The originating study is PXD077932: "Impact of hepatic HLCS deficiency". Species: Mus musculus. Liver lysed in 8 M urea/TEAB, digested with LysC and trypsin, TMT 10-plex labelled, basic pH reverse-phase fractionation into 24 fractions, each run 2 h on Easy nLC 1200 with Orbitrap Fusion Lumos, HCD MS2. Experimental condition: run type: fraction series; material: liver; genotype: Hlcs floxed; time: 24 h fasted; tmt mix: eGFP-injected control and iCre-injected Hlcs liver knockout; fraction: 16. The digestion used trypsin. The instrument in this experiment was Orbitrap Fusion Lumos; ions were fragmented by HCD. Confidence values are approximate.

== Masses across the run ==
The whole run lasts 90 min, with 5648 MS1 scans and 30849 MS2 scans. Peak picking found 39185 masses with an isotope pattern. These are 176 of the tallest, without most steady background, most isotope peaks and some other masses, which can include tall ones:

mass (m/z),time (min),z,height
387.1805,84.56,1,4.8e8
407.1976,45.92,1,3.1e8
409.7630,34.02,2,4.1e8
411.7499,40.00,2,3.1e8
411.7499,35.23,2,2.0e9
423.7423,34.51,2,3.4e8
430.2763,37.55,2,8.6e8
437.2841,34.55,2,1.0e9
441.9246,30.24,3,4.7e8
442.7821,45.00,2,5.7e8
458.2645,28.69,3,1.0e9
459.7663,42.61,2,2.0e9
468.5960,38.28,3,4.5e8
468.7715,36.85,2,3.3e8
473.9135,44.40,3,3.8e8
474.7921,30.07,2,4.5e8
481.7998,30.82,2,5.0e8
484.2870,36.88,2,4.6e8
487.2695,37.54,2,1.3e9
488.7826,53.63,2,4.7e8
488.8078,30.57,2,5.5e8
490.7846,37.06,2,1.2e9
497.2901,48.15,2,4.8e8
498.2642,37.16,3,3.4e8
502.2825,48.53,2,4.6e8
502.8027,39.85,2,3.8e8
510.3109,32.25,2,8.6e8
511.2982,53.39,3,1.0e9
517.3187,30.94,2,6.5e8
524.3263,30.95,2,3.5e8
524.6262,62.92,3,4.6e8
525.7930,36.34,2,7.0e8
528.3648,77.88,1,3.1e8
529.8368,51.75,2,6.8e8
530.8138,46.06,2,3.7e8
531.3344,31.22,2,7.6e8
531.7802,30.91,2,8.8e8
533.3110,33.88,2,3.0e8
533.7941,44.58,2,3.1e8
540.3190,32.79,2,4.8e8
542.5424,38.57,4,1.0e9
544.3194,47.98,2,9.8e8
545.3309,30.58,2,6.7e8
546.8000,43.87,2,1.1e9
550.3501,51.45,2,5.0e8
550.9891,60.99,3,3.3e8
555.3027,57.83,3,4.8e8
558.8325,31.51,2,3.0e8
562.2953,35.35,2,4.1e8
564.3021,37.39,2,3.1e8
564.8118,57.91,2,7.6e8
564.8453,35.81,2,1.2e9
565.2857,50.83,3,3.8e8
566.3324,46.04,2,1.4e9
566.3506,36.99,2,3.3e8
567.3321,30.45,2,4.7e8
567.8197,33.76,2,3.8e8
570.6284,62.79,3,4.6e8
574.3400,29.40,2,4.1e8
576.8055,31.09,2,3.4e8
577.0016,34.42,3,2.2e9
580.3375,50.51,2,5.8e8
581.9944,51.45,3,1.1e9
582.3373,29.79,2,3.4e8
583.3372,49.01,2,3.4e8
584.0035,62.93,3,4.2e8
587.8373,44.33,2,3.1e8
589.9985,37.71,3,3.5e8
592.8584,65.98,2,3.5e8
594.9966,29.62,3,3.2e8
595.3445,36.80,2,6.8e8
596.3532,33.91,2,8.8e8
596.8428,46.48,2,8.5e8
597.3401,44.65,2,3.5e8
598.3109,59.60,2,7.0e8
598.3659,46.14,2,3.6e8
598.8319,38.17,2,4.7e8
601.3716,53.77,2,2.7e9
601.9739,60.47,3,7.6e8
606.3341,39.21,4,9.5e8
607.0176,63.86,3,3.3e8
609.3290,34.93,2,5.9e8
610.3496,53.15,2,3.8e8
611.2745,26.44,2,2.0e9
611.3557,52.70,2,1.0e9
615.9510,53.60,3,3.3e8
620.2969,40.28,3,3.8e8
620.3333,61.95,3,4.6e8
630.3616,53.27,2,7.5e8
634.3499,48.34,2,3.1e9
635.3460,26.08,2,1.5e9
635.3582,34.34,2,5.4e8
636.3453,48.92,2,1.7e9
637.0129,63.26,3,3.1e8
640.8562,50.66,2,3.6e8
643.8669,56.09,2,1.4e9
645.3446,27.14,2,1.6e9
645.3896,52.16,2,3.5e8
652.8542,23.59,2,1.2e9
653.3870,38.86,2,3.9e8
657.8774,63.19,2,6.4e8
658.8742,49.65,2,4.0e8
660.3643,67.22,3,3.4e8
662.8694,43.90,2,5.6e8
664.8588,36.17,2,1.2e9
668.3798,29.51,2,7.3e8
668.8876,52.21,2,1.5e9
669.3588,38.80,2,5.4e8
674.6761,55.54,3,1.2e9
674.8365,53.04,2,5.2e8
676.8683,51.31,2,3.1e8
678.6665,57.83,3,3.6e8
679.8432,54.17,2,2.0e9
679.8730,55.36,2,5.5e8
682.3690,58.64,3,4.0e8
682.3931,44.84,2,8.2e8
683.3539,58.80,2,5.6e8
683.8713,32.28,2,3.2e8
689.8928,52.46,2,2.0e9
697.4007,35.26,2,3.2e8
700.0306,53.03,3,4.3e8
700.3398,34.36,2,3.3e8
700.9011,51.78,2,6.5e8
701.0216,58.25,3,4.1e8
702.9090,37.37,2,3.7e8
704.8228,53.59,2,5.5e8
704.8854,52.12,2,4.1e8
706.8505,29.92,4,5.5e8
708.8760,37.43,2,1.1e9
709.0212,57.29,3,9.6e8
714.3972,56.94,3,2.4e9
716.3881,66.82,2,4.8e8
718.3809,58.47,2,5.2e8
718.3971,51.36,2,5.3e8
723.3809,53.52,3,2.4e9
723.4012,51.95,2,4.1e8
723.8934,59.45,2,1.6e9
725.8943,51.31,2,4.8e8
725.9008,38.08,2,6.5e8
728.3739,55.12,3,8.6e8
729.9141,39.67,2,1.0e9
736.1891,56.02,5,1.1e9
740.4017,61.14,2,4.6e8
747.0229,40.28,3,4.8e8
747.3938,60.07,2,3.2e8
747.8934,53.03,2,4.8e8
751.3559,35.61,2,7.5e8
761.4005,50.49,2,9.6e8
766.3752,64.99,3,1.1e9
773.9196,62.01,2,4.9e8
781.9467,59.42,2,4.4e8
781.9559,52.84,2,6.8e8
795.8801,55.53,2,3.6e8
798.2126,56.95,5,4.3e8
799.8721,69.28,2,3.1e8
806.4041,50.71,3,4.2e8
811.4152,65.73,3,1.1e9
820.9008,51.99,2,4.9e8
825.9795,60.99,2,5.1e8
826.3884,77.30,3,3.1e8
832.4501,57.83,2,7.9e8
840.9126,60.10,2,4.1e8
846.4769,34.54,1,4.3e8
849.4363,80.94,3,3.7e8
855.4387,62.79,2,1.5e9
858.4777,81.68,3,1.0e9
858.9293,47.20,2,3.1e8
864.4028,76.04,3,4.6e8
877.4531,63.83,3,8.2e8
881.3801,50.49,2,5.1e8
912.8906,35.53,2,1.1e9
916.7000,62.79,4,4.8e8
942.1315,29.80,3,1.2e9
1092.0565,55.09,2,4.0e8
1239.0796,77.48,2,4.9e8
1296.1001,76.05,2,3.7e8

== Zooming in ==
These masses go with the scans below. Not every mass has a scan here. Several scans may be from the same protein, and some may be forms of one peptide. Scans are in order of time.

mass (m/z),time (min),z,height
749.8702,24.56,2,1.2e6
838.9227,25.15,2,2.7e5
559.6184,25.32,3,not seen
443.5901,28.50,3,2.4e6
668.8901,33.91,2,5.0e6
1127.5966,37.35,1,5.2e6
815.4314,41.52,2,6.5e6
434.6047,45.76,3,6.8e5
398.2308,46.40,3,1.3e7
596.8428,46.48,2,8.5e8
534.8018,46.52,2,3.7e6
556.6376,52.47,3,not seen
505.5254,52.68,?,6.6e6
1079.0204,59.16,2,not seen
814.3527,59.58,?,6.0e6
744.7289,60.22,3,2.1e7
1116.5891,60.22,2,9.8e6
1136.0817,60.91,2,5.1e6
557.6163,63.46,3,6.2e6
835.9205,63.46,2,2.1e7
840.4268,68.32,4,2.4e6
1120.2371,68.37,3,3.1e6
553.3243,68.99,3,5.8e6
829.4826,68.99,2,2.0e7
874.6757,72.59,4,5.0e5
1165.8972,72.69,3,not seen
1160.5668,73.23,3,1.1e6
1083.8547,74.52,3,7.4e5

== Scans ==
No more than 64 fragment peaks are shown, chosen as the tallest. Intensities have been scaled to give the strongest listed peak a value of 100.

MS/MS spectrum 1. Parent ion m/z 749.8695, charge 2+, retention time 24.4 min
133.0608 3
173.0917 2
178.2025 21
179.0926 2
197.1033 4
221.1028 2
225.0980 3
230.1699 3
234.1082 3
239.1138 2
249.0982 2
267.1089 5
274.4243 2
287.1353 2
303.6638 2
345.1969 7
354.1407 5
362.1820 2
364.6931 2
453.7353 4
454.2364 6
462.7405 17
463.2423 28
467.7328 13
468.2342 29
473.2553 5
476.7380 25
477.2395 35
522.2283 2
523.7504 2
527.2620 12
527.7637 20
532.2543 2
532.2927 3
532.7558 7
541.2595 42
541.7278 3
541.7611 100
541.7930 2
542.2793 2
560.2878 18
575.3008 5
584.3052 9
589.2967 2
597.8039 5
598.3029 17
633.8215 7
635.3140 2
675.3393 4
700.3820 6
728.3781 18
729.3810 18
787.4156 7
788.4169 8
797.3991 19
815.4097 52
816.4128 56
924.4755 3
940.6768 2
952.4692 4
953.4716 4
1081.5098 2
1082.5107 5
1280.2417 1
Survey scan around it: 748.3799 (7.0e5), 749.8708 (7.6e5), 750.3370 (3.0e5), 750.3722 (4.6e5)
Fragment ions:
ion	m/z
y1	133.06
cleaved tag	230.17
y2	234.11
y3-H2O	287.14
b1	345.20
internal SHE	354.14
b7-H2O++	467.73
b2	473.26
b7++	476.74
internal PASHE	522.23
b8-H2O++	532.25
a3	532.29
b8++	541.26
b3-H2O	542.28
b3	560.29
b9++	597.80
internal PASHEI	635.31
a5	700.38
b5	728.38
a6	787.42
b6-H2O	797.40
b6	815.41
a7	924.48
b7	952.47
b7 M+1	953.47
b8	1081.51
Likeliest peptide: [TMT6plex]-DQSPASHEIATN - 0.99
Source protein: Alpha-1-antitrypsin 1-4 (Serpina1d, Q00897) (or a close relative)

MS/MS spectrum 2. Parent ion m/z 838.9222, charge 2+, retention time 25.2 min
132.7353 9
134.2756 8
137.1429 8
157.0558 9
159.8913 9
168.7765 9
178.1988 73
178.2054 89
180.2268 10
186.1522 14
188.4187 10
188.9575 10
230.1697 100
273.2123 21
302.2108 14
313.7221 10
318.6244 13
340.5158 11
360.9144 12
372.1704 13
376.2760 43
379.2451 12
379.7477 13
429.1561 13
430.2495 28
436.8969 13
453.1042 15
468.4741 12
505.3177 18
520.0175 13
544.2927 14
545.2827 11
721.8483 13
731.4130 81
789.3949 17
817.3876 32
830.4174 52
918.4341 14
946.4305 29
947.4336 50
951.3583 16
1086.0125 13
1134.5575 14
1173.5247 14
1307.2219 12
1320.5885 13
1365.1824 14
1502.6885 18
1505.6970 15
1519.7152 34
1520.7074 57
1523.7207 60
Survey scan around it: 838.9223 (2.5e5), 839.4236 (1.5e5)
Fragment ions:
ion	m/z
cleaved tag	230.17
a1	273.21
y1	376.28
b2	430.25
y2	505.32
b3	544.29
y4	731.41
a6	789.39
b6	817.39
a7	918.43
b7	946.43
Likeliest peptide: [TMT6plex]-AENGSEEPEEK[TMT6plex] - 0.99
Source protein: Pre-mRNA-processing factor 39 (Prpf39, Q8K2Z2)

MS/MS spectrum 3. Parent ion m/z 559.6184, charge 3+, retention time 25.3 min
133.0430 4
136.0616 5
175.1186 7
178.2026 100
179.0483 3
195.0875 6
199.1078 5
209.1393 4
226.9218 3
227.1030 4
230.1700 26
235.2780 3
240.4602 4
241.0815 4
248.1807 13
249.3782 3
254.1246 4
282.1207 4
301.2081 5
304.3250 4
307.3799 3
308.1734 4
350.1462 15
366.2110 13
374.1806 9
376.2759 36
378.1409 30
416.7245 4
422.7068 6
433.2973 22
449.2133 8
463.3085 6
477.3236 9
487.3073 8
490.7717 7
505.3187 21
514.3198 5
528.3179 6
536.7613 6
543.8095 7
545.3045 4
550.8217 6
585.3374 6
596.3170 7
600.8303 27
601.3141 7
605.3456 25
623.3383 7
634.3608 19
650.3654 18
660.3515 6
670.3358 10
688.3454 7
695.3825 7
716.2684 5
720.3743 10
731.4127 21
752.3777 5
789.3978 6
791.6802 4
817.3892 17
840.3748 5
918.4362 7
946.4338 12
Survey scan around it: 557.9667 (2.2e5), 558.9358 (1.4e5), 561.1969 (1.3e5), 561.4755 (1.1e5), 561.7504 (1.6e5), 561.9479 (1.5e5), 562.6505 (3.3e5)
The same neutral mass as scan 2, in a different charge state and at about the same time. The peaks in common include that scan's b6, b7, y1, y2 and y4.
Fragment ions:
ion	m/z
cleaved tag	230.17
b1	301.21
y4++	366.21
y1	376.28
y2-H2O	487.31
y2	505.32
b4	601.31
y3	634.36
a5	660.35
b5-H2O	670.34
b5	688.35
y4	731.41
a6	789.40
b6	817.39
a7	918.44
b7	946.43
Likeliest peptide: [TMT6plex]-AENGSEEPEEK[TMT6plex] - 0.99
Source protein: Pre-mRNA-processing factor 39 (Prpf39, Q8K2Z2)

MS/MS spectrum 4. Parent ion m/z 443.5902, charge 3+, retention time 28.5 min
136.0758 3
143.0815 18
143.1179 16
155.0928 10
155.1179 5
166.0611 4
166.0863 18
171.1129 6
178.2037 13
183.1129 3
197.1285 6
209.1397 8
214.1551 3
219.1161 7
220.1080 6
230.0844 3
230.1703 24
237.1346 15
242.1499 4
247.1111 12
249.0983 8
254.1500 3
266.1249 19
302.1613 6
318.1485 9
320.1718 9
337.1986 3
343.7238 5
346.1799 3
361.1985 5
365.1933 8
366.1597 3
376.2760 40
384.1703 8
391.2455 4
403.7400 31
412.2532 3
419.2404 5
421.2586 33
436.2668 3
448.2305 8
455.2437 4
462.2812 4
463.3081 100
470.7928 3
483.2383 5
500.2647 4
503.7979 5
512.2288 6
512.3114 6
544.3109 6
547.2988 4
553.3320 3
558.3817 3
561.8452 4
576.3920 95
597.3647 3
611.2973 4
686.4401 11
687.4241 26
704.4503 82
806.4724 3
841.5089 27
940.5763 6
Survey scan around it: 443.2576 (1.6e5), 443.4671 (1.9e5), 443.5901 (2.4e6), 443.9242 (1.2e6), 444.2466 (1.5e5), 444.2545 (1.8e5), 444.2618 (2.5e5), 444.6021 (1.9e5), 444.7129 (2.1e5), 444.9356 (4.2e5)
Fragment ions:
ion	m/z
b2	143.08
internal AV-CO	143.12
internal AV	171.11
internal VH-CO	209.14
a3	214.16
internal VM[Oxidation]-CO	219.12
cleaved tag	230.17
internal VH	237.13
b3	242.15
internal VM[Oxidation]	247.11
internal HQ	266.12
internal AVM[Oxidation]	318.15
y4-H2O++	343.72
internal VM[Oxidation]V	346.18
internal VHQ	365.19
y1	376.28
internal M[Oxidation]VH	384.17
y5-H2O++	412.25
y5++	421.26
y6-NH3++	462.28
y2	463.31
y6++	470.79
internal VM[Oxidation]VH	483.24
internal M[Oxidation]VHQ	512.23
y7-CH4SO++	512.31
y7++	544.31
y3-H2O	558.38
y3	576.39
y4-H2O	686.44
y4-NH3	687.42
y4	704.45
y5	841.51
y6	940.58
Likeliest peptide: AAVM[Oxidation]VHQLSK[TMT6plex] - 0.99
Source protein: Catenin beta-1 (Ctnnb1, Q02248)

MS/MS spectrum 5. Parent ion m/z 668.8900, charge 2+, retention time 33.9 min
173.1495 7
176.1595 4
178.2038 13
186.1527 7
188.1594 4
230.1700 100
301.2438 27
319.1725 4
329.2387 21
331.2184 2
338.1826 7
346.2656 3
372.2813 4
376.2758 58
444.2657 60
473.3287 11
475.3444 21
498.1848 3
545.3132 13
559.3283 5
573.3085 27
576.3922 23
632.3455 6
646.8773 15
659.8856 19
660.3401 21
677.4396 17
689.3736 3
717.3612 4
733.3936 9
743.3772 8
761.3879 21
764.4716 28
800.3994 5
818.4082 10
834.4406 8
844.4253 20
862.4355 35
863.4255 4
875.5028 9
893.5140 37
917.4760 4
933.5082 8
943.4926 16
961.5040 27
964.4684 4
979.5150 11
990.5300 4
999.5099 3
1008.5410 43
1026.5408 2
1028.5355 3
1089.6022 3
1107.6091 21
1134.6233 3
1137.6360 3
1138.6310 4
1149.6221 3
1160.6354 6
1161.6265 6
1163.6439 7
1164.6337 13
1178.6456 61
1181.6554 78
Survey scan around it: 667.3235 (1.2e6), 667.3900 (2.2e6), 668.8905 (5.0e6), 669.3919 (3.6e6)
Fragment ions:
ion	m/z
cleaved tag	230.17
a1	301.24
b1	329.24
y1	376.28
b2	444.27
y2	475.34
a3	545.31
b3	573.31
y3	576.39
a4	632.35
precursor-H2O++	659.89
b4	660.34
y4	677.44
a5	733.39
b5-H2O	743.38
b5	761.39
y5	764.47
a6	834.44
b6-H2O	844.43
b6	862.44
y6-H2O	875.50
y6	893.51
a7	933.51
b7-H2O	943.49
b7	961.50
y7-H2O	990.53
y7	1008.54
Likeliest peptide: [TMT6plex]-VDESTTVK[TMT6plex] - 0.99
Source protein: Alpha-1-antitrypsin 1-4 (Serpina1d, Q00897) (or a close relative)

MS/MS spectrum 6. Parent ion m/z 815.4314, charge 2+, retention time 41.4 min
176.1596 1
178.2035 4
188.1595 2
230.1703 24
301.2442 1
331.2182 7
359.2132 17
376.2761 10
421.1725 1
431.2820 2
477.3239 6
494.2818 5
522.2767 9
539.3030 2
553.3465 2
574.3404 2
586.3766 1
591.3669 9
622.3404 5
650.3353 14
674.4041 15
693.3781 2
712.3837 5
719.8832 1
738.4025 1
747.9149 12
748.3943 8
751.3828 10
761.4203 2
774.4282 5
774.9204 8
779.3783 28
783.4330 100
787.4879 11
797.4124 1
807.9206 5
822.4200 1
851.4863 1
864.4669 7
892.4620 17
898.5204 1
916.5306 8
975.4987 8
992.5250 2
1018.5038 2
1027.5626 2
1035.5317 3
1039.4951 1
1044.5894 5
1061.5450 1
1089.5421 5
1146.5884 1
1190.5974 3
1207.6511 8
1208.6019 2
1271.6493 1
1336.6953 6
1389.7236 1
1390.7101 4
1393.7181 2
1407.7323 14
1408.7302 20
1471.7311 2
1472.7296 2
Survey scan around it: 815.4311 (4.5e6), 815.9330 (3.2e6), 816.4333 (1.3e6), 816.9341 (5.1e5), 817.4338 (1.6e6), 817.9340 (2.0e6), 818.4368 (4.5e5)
Fragment ions:
ion	m/z
cleaved tag	230.17
a1	331.22
b1	359.21
y1	376.28
internal YQE	421.17
y2	477.32
a2	494.28
b2	522.28
y3-NH3	574.34
y3	591.37
a3	622.34
b3	650.34
y4-CH4SO	674.40
y4	738.40
a4	751.38
b4	779.38
precursor-CH4SO++	783.43
y5-CH4SO	787.49
y5	851.49
a5	864.47
b5	892.46
y6-CH4SO	916.53
b6-CH4SO	975.50
b6	1039.50
y7-CH4SO	1044.59
b7-CH4SO	1089.54
b8-CH4SO	1190.60
y8-CH4SO	1207.65
y8	1271.65
Likeliest peptide: [TMT6plex]-EYQELM[Oxidation]NTK[TMT6plex] - 0.99
Source protein: Keratin, type II cytoskeletal 5 (Krt5, Q922U2) (or a close relative), a common contaminant

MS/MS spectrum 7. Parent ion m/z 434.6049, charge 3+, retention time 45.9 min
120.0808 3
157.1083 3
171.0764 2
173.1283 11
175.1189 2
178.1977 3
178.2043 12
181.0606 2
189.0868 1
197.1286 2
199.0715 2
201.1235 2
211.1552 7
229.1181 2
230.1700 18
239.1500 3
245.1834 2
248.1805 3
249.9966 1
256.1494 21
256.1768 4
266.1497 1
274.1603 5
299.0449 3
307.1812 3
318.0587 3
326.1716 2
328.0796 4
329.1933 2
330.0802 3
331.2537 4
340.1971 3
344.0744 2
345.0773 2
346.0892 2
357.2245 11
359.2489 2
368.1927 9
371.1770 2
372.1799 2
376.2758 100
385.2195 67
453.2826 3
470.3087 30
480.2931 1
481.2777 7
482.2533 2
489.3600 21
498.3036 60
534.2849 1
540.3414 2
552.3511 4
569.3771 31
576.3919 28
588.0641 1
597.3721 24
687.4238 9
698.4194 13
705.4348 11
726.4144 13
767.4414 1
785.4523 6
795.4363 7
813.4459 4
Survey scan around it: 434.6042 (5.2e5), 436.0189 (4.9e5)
Fragment ions:
ion	m/z
b2-NH3++	120.08
internal SL-CO	173.13
internal SL	201.12
internal VE	229.12
cleaved tag	230.17
b2-NH3	239.15
y2++	245.18
b2	256.18
a3	357.22
y1-NH3	359.25
b3-NH3	368.19
y1	376.28
b3	385.22
a4	470.31
b4-H2O	480.29
b4-NH3	481.28
y2	489.36
b4	498.30
a5	569.38
y3	576.39
b5	597.37
y4-H2O	687.42
a6	698.42
y4	705.43
b6	726.41
a7	785.45
b7-H2O	795.44
b7	813.45
Likeliest peptide: RVELVESLK[TMT6plex] - 0.99
Source protein: Lipid droplet-regulating VLDL assembly factor AUP1 (Aup1, P70295)

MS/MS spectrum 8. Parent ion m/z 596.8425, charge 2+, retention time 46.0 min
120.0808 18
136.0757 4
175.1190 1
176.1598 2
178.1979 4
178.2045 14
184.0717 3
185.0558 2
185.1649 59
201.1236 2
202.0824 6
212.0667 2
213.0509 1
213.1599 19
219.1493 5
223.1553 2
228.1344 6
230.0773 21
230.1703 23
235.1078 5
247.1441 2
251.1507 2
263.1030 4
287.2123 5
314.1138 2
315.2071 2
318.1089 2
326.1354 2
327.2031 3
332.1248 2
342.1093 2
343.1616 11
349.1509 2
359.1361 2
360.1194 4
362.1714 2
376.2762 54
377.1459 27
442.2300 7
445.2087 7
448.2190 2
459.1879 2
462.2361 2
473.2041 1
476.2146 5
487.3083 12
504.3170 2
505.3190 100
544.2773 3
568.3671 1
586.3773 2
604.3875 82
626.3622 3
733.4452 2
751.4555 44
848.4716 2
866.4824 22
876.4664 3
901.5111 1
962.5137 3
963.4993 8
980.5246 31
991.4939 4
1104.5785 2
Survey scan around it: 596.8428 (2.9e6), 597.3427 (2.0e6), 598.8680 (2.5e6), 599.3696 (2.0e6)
Fragment ions:
ion	m/z
imm. F	120.08
a2	185.16
internal ND-CO	202.08
b2	213.16
internal FV-CO	219.15
internal IN	228.13
internal ND	230.08
cleaved tag	230.17
internal DF-CO	235.11
internal FV	247.14
internal DF	263.10
b3	327.20
internal IND	343.16
internal DFV	362.17
y1	376.28
internal NDF	377.15
b4	442.23
internal NDFV	476.21
y2-H2O	487.31
y2	505.32
y3-H2O	586.38
y3	604.39
y4-H2O	733.45
y4	751.46
y5-H2O	848.47
y5	866.48
y6-H2O	962.51
y6-NH3	963.50
y6	980.52
Likeliest peptide: VINDFVEK[TMT6plex] - 0.99
Source protein: Alpha-1-antitrypsin 1-4 (Serpina1d, Q00897) (or a close relative)

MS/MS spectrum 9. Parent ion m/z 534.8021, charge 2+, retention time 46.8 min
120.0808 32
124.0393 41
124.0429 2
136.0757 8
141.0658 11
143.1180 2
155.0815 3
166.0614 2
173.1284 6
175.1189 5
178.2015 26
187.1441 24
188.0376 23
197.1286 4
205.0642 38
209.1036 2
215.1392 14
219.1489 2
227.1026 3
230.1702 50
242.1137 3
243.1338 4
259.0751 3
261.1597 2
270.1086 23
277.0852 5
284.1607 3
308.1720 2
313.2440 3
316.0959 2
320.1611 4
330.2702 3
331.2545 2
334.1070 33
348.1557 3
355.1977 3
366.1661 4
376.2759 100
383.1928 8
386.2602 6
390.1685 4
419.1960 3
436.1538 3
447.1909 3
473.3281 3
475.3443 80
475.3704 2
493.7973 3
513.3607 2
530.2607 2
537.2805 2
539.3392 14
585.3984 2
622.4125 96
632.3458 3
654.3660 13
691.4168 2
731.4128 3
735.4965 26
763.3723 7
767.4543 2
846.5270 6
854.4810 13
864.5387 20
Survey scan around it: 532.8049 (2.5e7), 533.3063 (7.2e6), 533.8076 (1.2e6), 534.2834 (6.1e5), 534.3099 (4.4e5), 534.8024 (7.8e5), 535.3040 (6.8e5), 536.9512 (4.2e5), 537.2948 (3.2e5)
Fragment ions:
ion	m/z
imm. F	120.08
b2-CH4SO	141.07
b2	205.06
internal EL-CO	215.14
cleaved tag	230.17
internal EL	243.13
internal M[Oxidation]E-H2O	259.08
internal LF	261.16
b3-CH4SO	270.11
internal M[Oxidation]E	277.09
b3-H2O	316.10
b3	334.11
y1	376.28
b4-CH4SO	383.19
internal M[Oxidation]EL	390.17
a4	419.20
b4	447.19
y2	475.34
b5-CH4SO	530.26
y3	622.41
y4	735.50
y5-H2O	846.53
y5	864.54
Likeliest peptide: GM[Oxidation]ELFVK[TMT6plex] - 0.99
Source protein: Aminoacylase-1 (Acy1, Q99JW2)

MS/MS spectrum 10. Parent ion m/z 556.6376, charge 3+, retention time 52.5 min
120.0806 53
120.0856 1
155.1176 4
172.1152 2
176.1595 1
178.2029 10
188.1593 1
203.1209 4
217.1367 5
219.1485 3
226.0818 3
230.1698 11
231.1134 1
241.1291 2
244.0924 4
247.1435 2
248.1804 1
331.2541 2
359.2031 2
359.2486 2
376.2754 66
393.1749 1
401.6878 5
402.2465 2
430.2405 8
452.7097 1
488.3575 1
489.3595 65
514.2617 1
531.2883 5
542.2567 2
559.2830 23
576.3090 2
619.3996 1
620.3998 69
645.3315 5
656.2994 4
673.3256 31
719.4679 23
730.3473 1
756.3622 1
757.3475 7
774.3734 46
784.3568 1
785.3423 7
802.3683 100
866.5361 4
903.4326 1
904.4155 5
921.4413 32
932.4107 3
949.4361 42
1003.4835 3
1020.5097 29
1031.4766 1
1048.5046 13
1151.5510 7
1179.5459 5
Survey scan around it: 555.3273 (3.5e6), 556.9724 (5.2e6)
Fragment ions:
ion	m/z
imm. F	120.08
internal FV-CO	219.15
internal EN-H2O	226.08
cleaved tag	230.17
b2-NH3	241.13
internal EN	244.09
internal FV	247.14
b3	359.20
y1-NH3	359.25
y1	376.28
b7-NH3++	393.17
b7++	401.69
a4	402.25
b4	430.24
y2	489.36
a5	531.29
b5-NH3	542.26
b5	559.28
y3	620.40
a6	645.33
b6-NH3	656.30
b6	673.33
y4	719.47
a7	774.37
b7-H2O	784.36
b7-NH3	785.34
b7	802.37
y5	866.54
a8	921.44
b8-NH3	932.41
b8	949.44
a9	1020.51
b9-NH3	1031.48
b9	1048.50
a10	1151.55
b10	1179.55
Likeliest peptide: RTTAENEFVMLK[TMT6plex] - 0.99
Source protein: Keratin, type II cytoskeletal 5 (Krt5, Q922U2) (or a close relative), a common contaminant

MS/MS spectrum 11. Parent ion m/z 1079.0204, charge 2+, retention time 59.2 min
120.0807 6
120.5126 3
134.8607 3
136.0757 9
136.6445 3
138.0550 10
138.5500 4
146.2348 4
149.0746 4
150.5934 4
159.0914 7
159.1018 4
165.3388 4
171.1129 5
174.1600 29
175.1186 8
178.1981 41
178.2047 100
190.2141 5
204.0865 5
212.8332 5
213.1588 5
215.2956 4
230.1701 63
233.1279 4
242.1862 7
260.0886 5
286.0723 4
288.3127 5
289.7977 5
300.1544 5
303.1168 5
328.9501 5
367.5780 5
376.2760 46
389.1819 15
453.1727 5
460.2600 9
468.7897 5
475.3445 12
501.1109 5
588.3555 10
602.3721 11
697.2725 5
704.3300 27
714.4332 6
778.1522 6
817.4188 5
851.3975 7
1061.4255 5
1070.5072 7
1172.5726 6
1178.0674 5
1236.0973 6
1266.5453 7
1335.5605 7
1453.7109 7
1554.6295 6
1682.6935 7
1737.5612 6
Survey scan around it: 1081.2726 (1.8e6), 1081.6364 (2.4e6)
Fragment ions:
ion	m/z
imm. F	120.08
imm. W	159.09
cleaved tag	230.17
y1	376.28
b2	460.26
y2	475.34
b4	704.33
y4-NH3	714.43
b5	851.40
precursor-NH3++	1070.51
b8	1266.55
y9	1453.71
b10	1554.63
b11	1682.69
Likeliest peptide: [TMT6plex]-TEEDFNDWC[Carbamidomethyl]QQVK[TMT6plex] - 0.99
Source protein: Cysteine protease ATG4B (Atg4b, Q8BGE6)

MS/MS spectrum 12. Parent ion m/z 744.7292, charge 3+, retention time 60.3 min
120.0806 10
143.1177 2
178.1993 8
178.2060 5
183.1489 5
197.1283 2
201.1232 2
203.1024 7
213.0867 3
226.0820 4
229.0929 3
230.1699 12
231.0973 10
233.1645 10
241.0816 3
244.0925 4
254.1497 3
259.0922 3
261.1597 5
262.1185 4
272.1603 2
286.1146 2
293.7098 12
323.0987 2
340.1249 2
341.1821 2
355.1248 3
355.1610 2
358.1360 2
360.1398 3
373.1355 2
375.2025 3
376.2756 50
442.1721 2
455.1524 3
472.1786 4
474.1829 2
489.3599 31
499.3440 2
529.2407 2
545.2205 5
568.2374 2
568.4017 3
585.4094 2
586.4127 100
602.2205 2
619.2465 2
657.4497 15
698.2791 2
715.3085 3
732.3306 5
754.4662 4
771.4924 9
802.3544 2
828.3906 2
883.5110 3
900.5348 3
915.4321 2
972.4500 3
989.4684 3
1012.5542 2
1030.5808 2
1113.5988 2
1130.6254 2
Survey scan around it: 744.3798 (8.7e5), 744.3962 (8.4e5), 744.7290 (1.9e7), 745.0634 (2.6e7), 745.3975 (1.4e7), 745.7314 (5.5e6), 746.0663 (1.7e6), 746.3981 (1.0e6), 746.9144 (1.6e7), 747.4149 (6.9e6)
Fragment ions:
ion	m/z
imm. F	120.08
internal LS	201.12
internal TE-CO	203.10
internal TE-H2O	213.09
internal EN-H2O	226.08
internal NN	229.09
cleaved tag	230.17
internal TE	231.10
a2	233.16
internal EE-H2O	241.08
internal EN	244.09
internal GIT-H2O	254.15
internal EE	259.09
b2	261.16
internal FN	262.12
internal GIT	272.16
internal NNG	286.11
y3++	293.71
internal EEN-H2O	355.12
internal NGAD	358.14
internal TEE	360.14
internal EEN	373.14
b3	375.20
y1	376.28
internal TEEN	474.18
y2	489.36
b5-NH3	529.24
y3-H2O	568.40
y3	586.41
y4	657.45
b7-NH3	715.31
b7	732.33
y5-NH3	754.47
y5	771.49
b8-NH3	828.39
y6-NH3	883.51
y6	900.53
b10-NH3	972.45
b10	989.47
y7-NH3	1012.55
y8-NH3	1113.60
y8	1130.63
Likeliest peptide: IFNNGADLSGITEENAPLK[TMT6plex] - 0.99
Source protein: Alpha-1-antitrypsin 1-4 (Serpina1d, Q00897) (or a close relative)

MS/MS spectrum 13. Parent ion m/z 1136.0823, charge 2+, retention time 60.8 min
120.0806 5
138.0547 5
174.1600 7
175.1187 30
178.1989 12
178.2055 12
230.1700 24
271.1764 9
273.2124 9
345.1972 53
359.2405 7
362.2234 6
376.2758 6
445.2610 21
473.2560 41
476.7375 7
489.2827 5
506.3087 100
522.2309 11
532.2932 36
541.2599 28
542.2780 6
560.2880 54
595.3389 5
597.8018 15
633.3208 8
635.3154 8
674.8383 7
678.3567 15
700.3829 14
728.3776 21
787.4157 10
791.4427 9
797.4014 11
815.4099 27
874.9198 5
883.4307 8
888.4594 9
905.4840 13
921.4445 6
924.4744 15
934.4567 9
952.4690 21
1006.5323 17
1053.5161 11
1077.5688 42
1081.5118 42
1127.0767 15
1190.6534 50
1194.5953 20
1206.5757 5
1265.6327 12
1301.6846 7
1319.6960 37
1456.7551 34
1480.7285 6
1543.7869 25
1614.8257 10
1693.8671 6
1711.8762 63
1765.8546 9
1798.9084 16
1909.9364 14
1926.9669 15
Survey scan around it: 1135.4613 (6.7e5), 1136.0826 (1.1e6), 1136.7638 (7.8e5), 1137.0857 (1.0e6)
Fragment ions:
ion	m/z
imm. F	120.08
y1	175.12
cleaved tag	230.17
y2-NH3	271.18
b1	345.20
y3	359.24
a2	445.26
b2	473.26
y4-NH3	489.28
y4	506.31
internal PASHE	522.23
a3	532.29
b3-H2O	542.28
b3	560.29
b9++	597.80
b10++	633.32
internal PASHEI	635.32
b11-H2O++	674.84
y6	678.36
a5	700.38
b5	728.38
a6	787.42
y7	791.44
b13++	797.40
b6	815.41
b15-NH3++	874.92
b15++	883.43
y8-NH3	888.46
y8	905.48
a7	924.47
b7-H2O	934.46
b7	952.47
y9	1006.53
a8	1053.52
y10	1077.57
b8	1081.51
precursor-H2O++	1127.08
y11	1190.65
b9	1194.60
b10	1265.63
y12-H2O	1301.68
y12	1319.70
y13	1456.76
b12	1480.73
y14	1543.79
y15	1614.83
y16-H2O	1693.87
y16	1711.88
b15	1765.85
y17	1798.91
y18-NH3	1909.94
y18	1926.97
Likeliest peptide: [TMT6plex]-DQSPASHEIATNLGDFALR - 0.50; else [TMT6plex]-DQSPASHEIATNLGDFAIR - 0.50
Source protein: Alpha-1-antitrypsin 1-4 (Serpina1d, Q00897)

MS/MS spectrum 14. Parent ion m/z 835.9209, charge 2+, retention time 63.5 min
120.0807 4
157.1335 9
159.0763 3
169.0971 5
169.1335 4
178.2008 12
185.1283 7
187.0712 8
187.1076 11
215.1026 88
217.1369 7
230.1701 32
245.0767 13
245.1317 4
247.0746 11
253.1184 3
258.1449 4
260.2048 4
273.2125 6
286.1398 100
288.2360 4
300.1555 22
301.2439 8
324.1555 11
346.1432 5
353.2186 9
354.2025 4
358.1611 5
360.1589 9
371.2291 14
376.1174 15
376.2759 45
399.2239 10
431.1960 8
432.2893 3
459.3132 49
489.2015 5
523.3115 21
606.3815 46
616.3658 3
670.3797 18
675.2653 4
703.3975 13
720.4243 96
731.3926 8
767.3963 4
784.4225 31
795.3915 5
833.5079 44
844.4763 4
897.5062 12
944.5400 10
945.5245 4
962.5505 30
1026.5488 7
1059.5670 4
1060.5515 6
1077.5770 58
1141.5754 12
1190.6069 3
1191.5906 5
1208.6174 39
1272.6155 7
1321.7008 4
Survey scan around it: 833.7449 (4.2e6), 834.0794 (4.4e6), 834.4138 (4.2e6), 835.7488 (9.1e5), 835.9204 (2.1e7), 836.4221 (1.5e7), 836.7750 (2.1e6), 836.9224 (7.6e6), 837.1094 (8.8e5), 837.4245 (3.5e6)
Fragment ions:
ion	m/z
imm. F	120.08
a2	187.11
b2	215.10
cleaved tag	230.17
a3	258.14
b3	286.14
internal DAL	300.16
internal DEI	358.16
internal LMD	360.16
a4	371.23
internal MDE	376.12
y1	376.28
b4	399.22
internal DALM	431.20
y2-CH4SO	459.31
internal LMDE	489.20
y2	523.31
y3-CH4SO	606.38
y3	670.38
y4-CH4SO	720.42
y4-NH3	767.40
y4	784.42
y5-CH4SO	833.51
y5	897.51
y6-CH4SO	962.55
y6	1026.55
y7-CH4SO	1077.58
y7	1141.58
y8-CH4SO	1208.62
y8	1272.62
y9-CH4SO	1321.70
Likeliest peptide: VDALMDEINFM[Oxidation]K[TMT6plex] - 0.99
Source protein: Keratin, type II cytoskeletal 5 (Krt5, Q922U2) (or a close relative), a common contaminant

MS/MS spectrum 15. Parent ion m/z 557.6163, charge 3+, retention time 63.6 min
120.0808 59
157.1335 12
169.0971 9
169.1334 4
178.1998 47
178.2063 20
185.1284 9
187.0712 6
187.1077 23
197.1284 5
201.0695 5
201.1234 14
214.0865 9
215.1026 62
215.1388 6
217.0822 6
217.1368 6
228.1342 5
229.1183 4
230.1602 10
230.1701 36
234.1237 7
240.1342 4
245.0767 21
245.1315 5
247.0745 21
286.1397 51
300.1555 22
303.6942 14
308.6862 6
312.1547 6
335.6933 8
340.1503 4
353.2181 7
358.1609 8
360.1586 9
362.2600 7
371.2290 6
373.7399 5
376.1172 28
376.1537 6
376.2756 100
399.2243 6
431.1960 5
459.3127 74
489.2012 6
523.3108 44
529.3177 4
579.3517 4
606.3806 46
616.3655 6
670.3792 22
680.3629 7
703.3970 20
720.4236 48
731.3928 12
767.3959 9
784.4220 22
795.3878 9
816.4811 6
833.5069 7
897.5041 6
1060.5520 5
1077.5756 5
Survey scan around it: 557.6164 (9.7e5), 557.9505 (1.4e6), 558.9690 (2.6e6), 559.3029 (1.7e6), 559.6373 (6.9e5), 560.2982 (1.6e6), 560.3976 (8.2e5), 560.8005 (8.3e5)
Same neutral mass as scan 14, at another charge and at about the same time. Recurring here: that scan's b2, b3, b4, y1, y2, y3, y4 and y5.
Fragment ions:
ion	m/z
imm. F	120.08
a2	187.11
b2	215.10
cleaved tag	230.17
b3	286.14
internal DAL	300.16
y3-CH4SO++	303.69
y3++	335.69
internal DEI-H2O	340.15
internal DEI	358.16
internal LMD	360.16
a4	371.23
internal MDE	376.12
y1	376.28
b4	399.22
internal DALM	431.20
y2-CH4SO	459.31
internal LMDE	489.20
y2	523.31
y3-CH4SO	606.38
y3	670.38
y4-CH4SO	720.42
y4-NH3	767.40
y4	784.42
y5-CH4SO	833.51
y5	897.50
y7-CH4SO	1077.58
Likeliest peptide: VDALMDEINFM[Oxidation]K[TMT6plex] - 0.99
Source protein: Keratin, type II cytoskeletal 5 (Krt5, Q922U2) (or a close relative), a common contaminant

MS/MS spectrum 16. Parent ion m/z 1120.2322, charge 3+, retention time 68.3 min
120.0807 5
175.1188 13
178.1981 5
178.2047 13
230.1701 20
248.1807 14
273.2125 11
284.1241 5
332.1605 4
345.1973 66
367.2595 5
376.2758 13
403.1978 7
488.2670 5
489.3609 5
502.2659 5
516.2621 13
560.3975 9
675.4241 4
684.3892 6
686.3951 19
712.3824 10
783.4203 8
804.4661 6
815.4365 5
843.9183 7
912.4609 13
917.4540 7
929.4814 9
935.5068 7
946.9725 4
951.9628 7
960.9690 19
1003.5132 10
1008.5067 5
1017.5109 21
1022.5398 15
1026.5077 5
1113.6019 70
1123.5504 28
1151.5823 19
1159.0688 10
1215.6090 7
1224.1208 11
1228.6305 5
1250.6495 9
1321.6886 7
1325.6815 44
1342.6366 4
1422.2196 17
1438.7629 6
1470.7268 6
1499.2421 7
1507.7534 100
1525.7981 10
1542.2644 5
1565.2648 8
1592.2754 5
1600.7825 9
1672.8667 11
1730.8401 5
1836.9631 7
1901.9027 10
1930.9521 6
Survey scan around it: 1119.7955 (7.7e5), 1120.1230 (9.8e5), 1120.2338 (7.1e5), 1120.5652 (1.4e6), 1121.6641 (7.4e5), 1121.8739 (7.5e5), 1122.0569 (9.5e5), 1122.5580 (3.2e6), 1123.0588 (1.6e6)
Fragment ions:
ion	m/z
imm. F	120.08
y1	175.12
cleaved tag	230.17
internal PDA	284.12
b1	345.20
a3	488.27
b3	516.26
a5	684.39
y6	686.40
b5	712.38
b6	783.42
y7	815.44
b13++	843.92
b7	912.46
b14++	917.45
y8	929.48
b15-H2O++	951.96
b15++	960.97
b16++	1017.51
b8	1026.51
y10	1113.60
b18++	1123.55
b19++	1159.07
b20++	1215.61
y21++	1224.12
y11	1228.63
y12	1325.68
y25++	1422.22
y13	1438.76
b25-NH3++	1470.73
y27-NH3++	1499.24
y27++	1507.75
y14	1525.80
y15	1672.87
y17	1930.95
Likeliest peptide: [TMT6plex]-N[Deamidated]GNPVAENFRVEEFSLPDALNEGQVQVR - 0.98
Source protein: Prostaglandin reductase 2 (Ptgr2, Q8VDQ1)

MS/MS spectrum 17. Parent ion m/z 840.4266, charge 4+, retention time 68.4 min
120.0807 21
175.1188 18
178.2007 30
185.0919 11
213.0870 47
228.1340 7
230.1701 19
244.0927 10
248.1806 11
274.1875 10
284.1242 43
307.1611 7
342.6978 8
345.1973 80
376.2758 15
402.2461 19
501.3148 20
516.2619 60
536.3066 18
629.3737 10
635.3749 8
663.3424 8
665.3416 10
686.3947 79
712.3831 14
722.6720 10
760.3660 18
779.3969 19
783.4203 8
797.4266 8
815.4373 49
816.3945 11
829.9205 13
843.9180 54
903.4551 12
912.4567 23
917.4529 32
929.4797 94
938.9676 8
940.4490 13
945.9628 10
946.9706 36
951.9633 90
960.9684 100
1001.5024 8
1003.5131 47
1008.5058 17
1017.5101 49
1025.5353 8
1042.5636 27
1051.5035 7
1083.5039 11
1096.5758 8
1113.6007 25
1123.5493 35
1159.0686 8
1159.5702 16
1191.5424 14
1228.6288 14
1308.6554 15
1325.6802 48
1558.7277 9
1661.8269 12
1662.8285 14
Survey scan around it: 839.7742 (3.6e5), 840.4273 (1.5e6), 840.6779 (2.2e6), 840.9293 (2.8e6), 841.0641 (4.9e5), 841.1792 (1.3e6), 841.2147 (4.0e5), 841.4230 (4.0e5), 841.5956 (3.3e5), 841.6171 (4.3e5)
Same neutral mass as scan 16, at another charge and at about the same time. The peaks in common include that scan's b19++, y1, y6, y7, y8, y10, y11 and y12.
Fragment ions:
ion	m/z
imm. F	120.08
y1	175.12
internal PD-CO	185.09
internal PD	213.09
internal LN	228.13
cleaved tag	230.17
internal EN	244.09
y2	274.19
internal PDA	284.12
b1	345.20
y3	402.25
y4	501.31
b3	516.26
y5	629.37
y12++	663.34
b10++	665.34
y6	686.39
b5	712.38
b12++	779.40
b6	783.42
y7-H2O	797.43
y7	815.44
b13++	843.92
b7	912.46
b14++	917.45
y8	929.48
b15-H2O++	951.96
b15++	960.97
b16++	1017.51
y9-NH3	1025.54
y9	1042.56
y10-NH3	1096.58
y10	1113.60
b18++	1123.55
b19++	1159.07
b19++ M+1	1159.57
y11	1228.63
y12-NH3	1308.66
y12	1325.68
Likeliest peptide: [TMT6plex]-N[Deamidated]GNPVAENFRVEEFSLPDALNEGQVQVR - 0.98
Source protein: Prostaglandin reductase 2 (Ptgr2, Q8VDQ1)

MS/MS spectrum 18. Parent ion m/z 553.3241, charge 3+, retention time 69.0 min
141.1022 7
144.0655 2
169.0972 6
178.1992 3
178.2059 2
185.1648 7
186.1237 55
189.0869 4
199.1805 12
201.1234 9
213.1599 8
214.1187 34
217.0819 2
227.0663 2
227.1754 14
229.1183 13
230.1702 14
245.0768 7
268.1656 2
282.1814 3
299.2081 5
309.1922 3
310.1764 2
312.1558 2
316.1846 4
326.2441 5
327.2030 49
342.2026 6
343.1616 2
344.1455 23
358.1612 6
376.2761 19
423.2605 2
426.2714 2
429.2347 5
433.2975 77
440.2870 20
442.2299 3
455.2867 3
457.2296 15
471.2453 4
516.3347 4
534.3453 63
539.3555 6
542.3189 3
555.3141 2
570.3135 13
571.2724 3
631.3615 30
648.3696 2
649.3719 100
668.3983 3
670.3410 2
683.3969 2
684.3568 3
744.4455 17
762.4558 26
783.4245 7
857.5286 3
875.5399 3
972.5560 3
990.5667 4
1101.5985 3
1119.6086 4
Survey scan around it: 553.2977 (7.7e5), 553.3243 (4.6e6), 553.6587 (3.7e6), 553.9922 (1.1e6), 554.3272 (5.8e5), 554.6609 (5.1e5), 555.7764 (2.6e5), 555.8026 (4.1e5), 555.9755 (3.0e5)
Fragment ions:
ion	m/z
internal VL-CO	185.16
a2	186.12
internal DT-CO	189.09
internal LI-CO	199.18
internal VE-CO	201.12
internal VL	213.16
b2	214.12
internal DT	217.08
internal ED-H2O	227.07
internal LI	227.18
internal VE	229.12
cleaved tag	230.17
internal ED	245.08
a3	299.21
b3-H2O	309.19
b3-NH3	310.18
y4-H2O++	316.18
internal VLI	326.24
b3	327.20
internal IVE	342.20
internal VED	344.15
internal EDI	358.16
y1	376.28
b4-NH3	423.26
y2	433.30
b4	440.29
internal LIVE	455.29
internal IVED	457.23
internal EDII	471.25
y3-H2O	516.33
y3	534.35
b5	539.36
y4-H2O	631.36
y4	649.37
b6	668.40
y5-H2O	744.45
y5	762.46
b7	783.42
y6-H2O	857.53
y6	875.54
y7-H2O	972.56
y7	990.57
y8-H2O	1101.60
y8	1119.61
Likeliest peptide: NVLIVEDIIDTGK[TMT6plex] - 0.99
Source protein: Hypoxanthine-guanine phosphoribosyltransferase (Hprt1, P00493)

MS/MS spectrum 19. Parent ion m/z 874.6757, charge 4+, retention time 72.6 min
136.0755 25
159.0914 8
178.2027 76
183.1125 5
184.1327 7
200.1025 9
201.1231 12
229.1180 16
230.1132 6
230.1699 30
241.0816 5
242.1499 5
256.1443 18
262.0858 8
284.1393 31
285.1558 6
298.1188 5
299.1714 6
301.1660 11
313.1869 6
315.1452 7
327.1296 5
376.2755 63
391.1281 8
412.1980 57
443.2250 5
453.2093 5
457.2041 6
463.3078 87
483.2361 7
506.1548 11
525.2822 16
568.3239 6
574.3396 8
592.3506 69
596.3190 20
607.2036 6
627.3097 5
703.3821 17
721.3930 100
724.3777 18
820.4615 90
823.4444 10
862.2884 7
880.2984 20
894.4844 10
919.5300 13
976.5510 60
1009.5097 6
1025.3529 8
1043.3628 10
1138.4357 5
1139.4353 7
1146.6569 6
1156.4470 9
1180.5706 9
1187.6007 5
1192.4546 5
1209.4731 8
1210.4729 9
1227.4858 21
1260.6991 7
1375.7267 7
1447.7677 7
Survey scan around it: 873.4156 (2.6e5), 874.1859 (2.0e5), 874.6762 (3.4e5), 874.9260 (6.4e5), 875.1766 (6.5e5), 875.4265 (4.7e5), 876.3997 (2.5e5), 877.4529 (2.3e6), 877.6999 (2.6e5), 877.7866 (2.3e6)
Fragment ions:
ion	m/z
imm. Y	136.08
imm. W	159.09
internal AQ	200.10
internal VE-CO	201.12
internal VE	229.12
cleaved tag	230.17
internal QL	242.15
internal PW-CO	256.14
b2	262.09
internal PW	284.14
internal GGGI	285.16
internal AQV	299.17
internal QLA	313.19
internal WQ	315.15
b3-CH4SO	327.13
y1	376.28
b3	391.13
internal PWQ	412.20
y2	463.31
internal APWQ	483.24
b4	506.15
internal PWQL	525.28
y3-H2O	574.34
y3	592.35
internal PWQLA	596.32
b5	607.20
y4-H2O	703.38
y4	721.39
internal PWQLAQ	724.38
y5	820.46
b8-H2O	862.29
b8	880.30
y6	919.53
y7	976.55
b9-H2O	1025.35
b9	1043.36
b10-H2O	1138.44
b10-H2O M+1	1139.44
y9	1146.66
b10	1156.45
b11-H2O	1209.47
b11-H2O M+1	1210.47
b11	1227.49
y11	1260.70
y12	1375.73
Likeliest peptide: M[Oxidation]NEDTGTDYLAPWQLAQVADGGGIGVVEESK[TMT6plex] - 0.99
Source protein: Prostaglandin reductase 2 (Ptgr2, Q8VDQ1)

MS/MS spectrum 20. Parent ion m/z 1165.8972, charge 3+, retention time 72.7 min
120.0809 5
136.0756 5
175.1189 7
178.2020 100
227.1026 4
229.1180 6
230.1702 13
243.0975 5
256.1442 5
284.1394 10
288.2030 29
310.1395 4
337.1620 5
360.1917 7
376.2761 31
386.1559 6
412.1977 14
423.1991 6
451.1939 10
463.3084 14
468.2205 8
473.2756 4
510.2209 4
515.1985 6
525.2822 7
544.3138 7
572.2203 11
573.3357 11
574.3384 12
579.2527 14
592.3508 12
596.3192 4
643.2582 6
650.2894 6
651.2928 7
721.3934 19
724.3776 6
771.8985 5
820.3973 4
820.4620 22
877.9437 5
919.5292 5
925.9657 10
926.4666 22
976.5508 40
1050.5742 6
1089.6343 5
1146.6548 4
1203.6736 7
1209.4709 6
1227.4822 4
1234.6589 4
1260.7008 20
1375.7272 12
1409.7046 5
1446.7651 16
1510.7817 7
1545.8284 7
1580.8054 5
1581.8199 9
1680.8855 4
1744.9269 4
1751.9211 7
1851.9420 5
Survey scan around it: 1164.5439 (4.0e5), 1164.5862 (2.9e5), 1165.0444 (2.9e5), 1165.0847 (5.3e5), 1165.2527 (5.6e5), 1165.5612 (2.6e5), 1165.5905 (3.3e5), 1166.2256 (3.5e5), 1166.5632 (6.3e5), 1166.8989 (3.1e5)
Same neutral mass as scan 19, at another charge and at about the same time. Shared peaks include that scan's y3, y4, y5, y6, y7, y9, y11 and y12.
Fragment ions:
ion	m/z
imm. Y	136.08
cleaved tag	230.17
y1	376.28
internal PWQ	412.20
y2	463.31
internal PWQL	525.28
y3-H2O	574.34
y3	592.35
internal PWQLA	596.32
y4	721.39
internal PWQLAQ	724.38
y5	820.46
y6	919.53
y7	976.55
y8	1089.63
y9	1146.65
y10	1203.67
b11-H2O	1209.47
b11	1227.48
y11	1260.70
y12	1375.73
y13	1446.77
y14	1545.83
y16	1744.93
Likeliest peptide: M[Oxidation]NEDTGTDYLAPWQLAQVADGGGIGVVEESK[TMT6plex] - 0.99
Source protein: Prostaglandin reductase 2 (Ptgr2, Q8VDQ1)

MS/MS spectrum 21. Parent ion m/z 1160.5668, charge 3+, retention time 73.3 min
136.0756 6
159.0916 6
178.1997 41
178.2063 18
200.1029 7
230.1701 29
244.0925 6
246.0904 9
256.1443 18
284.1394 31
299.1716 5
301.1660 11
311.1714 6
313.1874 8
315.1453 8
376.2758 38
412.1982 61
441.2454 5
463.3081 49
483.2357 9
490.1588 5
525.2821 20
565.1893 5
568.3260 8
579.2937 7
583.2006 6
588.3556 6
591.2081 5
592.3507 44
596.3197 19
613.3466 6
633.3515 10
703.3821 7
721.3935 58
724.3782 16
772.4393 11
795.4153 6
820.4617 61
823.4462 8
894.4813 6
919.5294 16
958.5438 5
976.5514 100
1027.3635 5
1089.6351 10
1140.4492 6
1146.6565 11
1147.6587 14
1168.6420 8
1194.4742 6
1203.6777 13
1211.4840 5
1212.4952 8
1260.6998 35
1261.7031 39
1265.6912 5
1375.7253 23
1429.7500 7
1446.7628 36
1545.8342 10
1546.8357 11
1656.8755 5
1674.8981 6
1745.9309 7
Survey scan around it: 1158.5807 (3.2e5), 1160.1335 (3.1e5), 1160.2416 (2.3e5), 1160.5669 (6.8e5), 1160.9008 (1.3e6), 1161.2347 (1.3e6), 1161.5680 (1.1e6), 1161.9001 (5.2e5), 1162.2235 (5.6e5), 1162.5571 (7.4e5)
Compared with scan 20, this peptide measures about 15.99 Da lighter. Recurring here: that scan's y7, y8, y9, y10, y11, y12, y13 and y14. Shifted by that mass: that scan's b11 to 1211.48.
Fragment ions:
ion	m/z
imm. Y	136.08
imm. W	159.09
internal AQ	200.10
cleaved tag	230.17
internal NE	244.09
b2	246.09
internal PW-CO	256.14
internal PW	284.14
internal AQV	299.17
internal QLA	313.19
internal WQ	315.15
y1	376.28
internal PWQ	412.20
internal QLAQ	441.25
y2	463.31
internal APWQ	483.24
b4	490.16
internal PWQL	525.28
b5	591.21
y3	592.35
internal PWQLA	596.32
y4-H2O	703.38
y4	721.39
internal PWQLAQ	724.38
y5	820.46
y6	919.53
y7-H2O	958.54
y7	976.55
b9	1027.36
y8	1089.64
b10	1140.45
y9	1146.66
y9 M+1	1147.66
y10	1203.68
b11	1211.48
y11	1260.70
y11 M+1	1261.70
y12	1375.73
y13	1446.76
y14	1545.83
y14 M+1	1546.84
y15-NH3	1656.88
Likeliest peptide: MNEDTGTDYLAPWQLAQVADGGGIGVVEESK[TMT6plex] - 0.99
Source protein: Prostaglandin reductase 2 (Ptgr2, Q8VDQ1)

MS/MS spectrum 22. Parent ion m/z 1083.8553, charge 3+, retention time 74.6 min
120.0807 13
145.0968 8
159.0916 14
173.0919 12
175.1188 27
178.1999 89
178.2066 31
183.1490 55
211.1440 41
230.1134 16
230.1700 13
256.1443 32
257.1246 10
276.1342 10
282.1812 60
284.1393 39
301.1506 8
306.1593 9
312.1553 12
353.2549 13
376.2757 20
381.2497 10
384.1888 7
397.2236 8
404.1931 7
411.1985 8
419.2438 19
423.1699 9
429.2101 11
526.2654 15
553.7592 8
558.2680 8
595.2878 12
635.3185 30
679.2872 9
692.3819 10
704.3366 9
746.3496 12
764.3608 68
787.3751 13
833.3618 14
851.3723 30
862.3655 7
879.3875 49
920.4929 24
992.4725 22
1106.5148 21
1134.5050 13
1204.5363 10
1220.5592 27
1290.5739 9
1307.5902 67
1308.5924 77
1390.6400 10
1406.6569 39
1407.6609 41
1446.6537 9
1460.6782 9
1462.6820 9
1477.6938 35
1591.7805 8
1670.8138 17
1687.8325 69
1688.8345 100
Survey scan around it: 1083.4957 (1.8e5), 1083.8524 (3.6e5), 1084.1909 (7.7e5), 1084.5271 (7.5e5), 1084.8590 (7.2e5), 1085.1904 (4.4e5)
Fragment ions:
ion	m/z
imm. F	120.08
a2	145.10
imm. W	159.09
b2	173.09
y1	175.12
internal PI-CO	183.15
internal PI	211.14
b3	230.11
internal PW-CO	256.14
internal GAQ	257.12
internal QF	276.13
internal PIA	282.18
internal PW	284.14
b4	301.15
y2	306.16
internal VPIA	381.25
internal PWL	397.22
internal QFQ	404.19
b5-H2O	411.20
y3	419.24
internal FQM[Oxidation]	423.17
b5	429.21
internal PWLE	526.27
y9++	553.76
b6-H2O	558.27
y5	635.32
b7	704.34
y6-H2O	746.35
y6	764.36
y14-NH3++	787.38
b8-H2O	833.36
b8	851.37
y7-NH3	862.37
y7	879.39
y8	992.47
y9	1106.51
b10	1134.51
y10	1220.56
y11-NH3	1290.57
y11	1307.59
y11 M+1	1308.59
y12	1406.66
y12 M+1	1407.66
y13-NH3	1460.68
y13	1477.69
y15-NH3	1670.81
y15	1687.83
y15 M+1	1688.83
Likeliest peptide: TAGAQFQM[Oxidation]PWLESVPIAVSNNIDESELMR - 0.99
Source protein: Nicotinate phosphoribosyltransferase (Naprt, Q8CC86)

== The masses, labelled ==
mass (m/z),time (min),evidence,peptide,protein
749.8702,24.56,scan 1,[TMT6plex]-DQSPASHEIATN,Serpina1d (or a close relative)
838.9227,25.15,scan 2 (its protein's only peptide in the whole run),[TMT6plex]-AENGSEEPEEK[TMT6plex],Prpf39 (rests on one peptide)
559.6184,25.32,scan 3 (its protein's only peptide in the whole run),[TMT6plex]-AENGSEEPEEK[TMT6plex],Prpf39 (rests on one peptide)
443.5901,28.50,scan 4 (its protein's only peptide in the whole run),AAVM[Oxidation]VHQLSK[TMT6plex],Ctnnb1 (rests on one peptide)
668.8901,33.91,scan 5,[TMT6plex]-VDESTTVK[TMT6plex],Serpina1d (or a close relative)
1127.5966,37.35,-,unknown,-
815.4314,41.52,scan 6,[TMT6plex]-EYQELM[Oxidation]NTK[TMT6plex],"Krt5 (or a close relative), a contaminant"
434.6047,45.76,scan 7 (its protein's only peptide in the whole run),RVELVESLK[TMT6plex],Aup1 (rests on one peptide)
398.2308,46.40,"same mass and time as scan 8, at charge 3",VINDFVEK[TMT6plex],Serpina1d (or a close relative)
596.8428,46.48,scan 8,VINDFVEK[TMT6plex],Serpina1d (or a close relative)
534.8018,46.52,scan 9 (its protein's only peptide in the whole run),GM[Oxidation]ELFVK[TMT6plex],Acy1 (rests on one peptide)
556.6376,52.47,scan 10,RTTAENEFVMLK[TMT6plex],"Krt5 (or a close relative), a contaminant"
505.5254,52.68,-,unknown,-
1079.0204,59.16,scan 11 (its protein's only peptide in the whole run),[TMT6plex]-TEEDFNDWC[Carbamidomethyl]QQVK[TMT6plex],Atg4b (rests on one peptide)
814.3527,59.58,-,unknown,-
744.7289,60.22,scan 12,IFNNGADLSGITEENAPLK[TMT6plex],Serpina1d (or a close relative)
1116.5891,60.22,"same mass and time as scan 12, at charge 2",IFNNGADLSGITEENAPLK[TMT6plex],Serpina1d (or a close relative)
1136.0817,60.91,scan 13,[TMT6plex]-DQSPASHEIATNLGDFALR (I or L uncertain),Serpina1d
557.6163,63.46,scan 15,VDALMDEINFM[Oxidation]K[TMT6plex],"Krt5 (or a close relative), a contaminant"
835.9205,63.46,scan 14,VDALMDEINFM[Oxidation]K[TMT6plex],"Krt5 (or a close relative), a contaminant"
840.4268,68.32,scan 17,[TMT6plex]-N[Deamidated]GNPVAENFRVEEFSLPDALNEGQVQVR,Ptgr2
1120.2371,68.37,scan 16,[TMT6plex]-N[Deamidated]GNPVAENFRVEEFSLPDALNEGQVQVR,Ptgr2
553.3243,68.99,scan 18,NVLIVEDIIDTGK[TMT6plex],Hprt1
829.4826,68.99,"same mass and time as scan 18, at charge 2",NVLIVEDIIDTGK[TMT6plex],Hprt1
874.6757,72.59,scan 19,M[Oxidation]NEDTGTDYLAPWQLAQVADGGGIGVVEESK[TMT6plex],Ptgr2
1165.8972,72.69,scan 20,M[Oxidation]NEDTGTDYLAPWQLAQVADGGGIGVVEESK[TMT6plex],Ptgr2
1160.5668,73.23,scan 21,MNEDTGTDYLAPWQLAQVADGGGIGVVEESK[TMT6plex],Ptgr2
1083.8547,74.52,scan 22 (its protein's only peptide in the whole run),TAGAQFQM[Oxidation]PWLESVPIAVSNNIDESELMR,Naprt (rests on one peptide)

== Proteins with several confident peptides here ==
- Scans 1, 5, 8, 12 and 13: 5 peptides of Alpha-1-antitrypsin 1-4 (Serpina1d, Q00897). These scans cover residues 36-54, 174-181, 228-235 and 329-347 of its 413 residues. 4 of the peptides could also come from a close relative.
- Scans 6, 10, 14 and 15: 3 peptides of Keratin, type II cytoskeletal 5 (Krt5, Q922U2), a common contaminant. These scans cover residues 259-270, 287-298 and 446-454 of its 580 residues.
- Scans 16, 17, 19, 20 and 21: 2 peptides of Prostaglandin reductase 2 (Ptgr2, Q8VDQ1). These scans cover residues 15-42 and 56-86 of its 351 residues.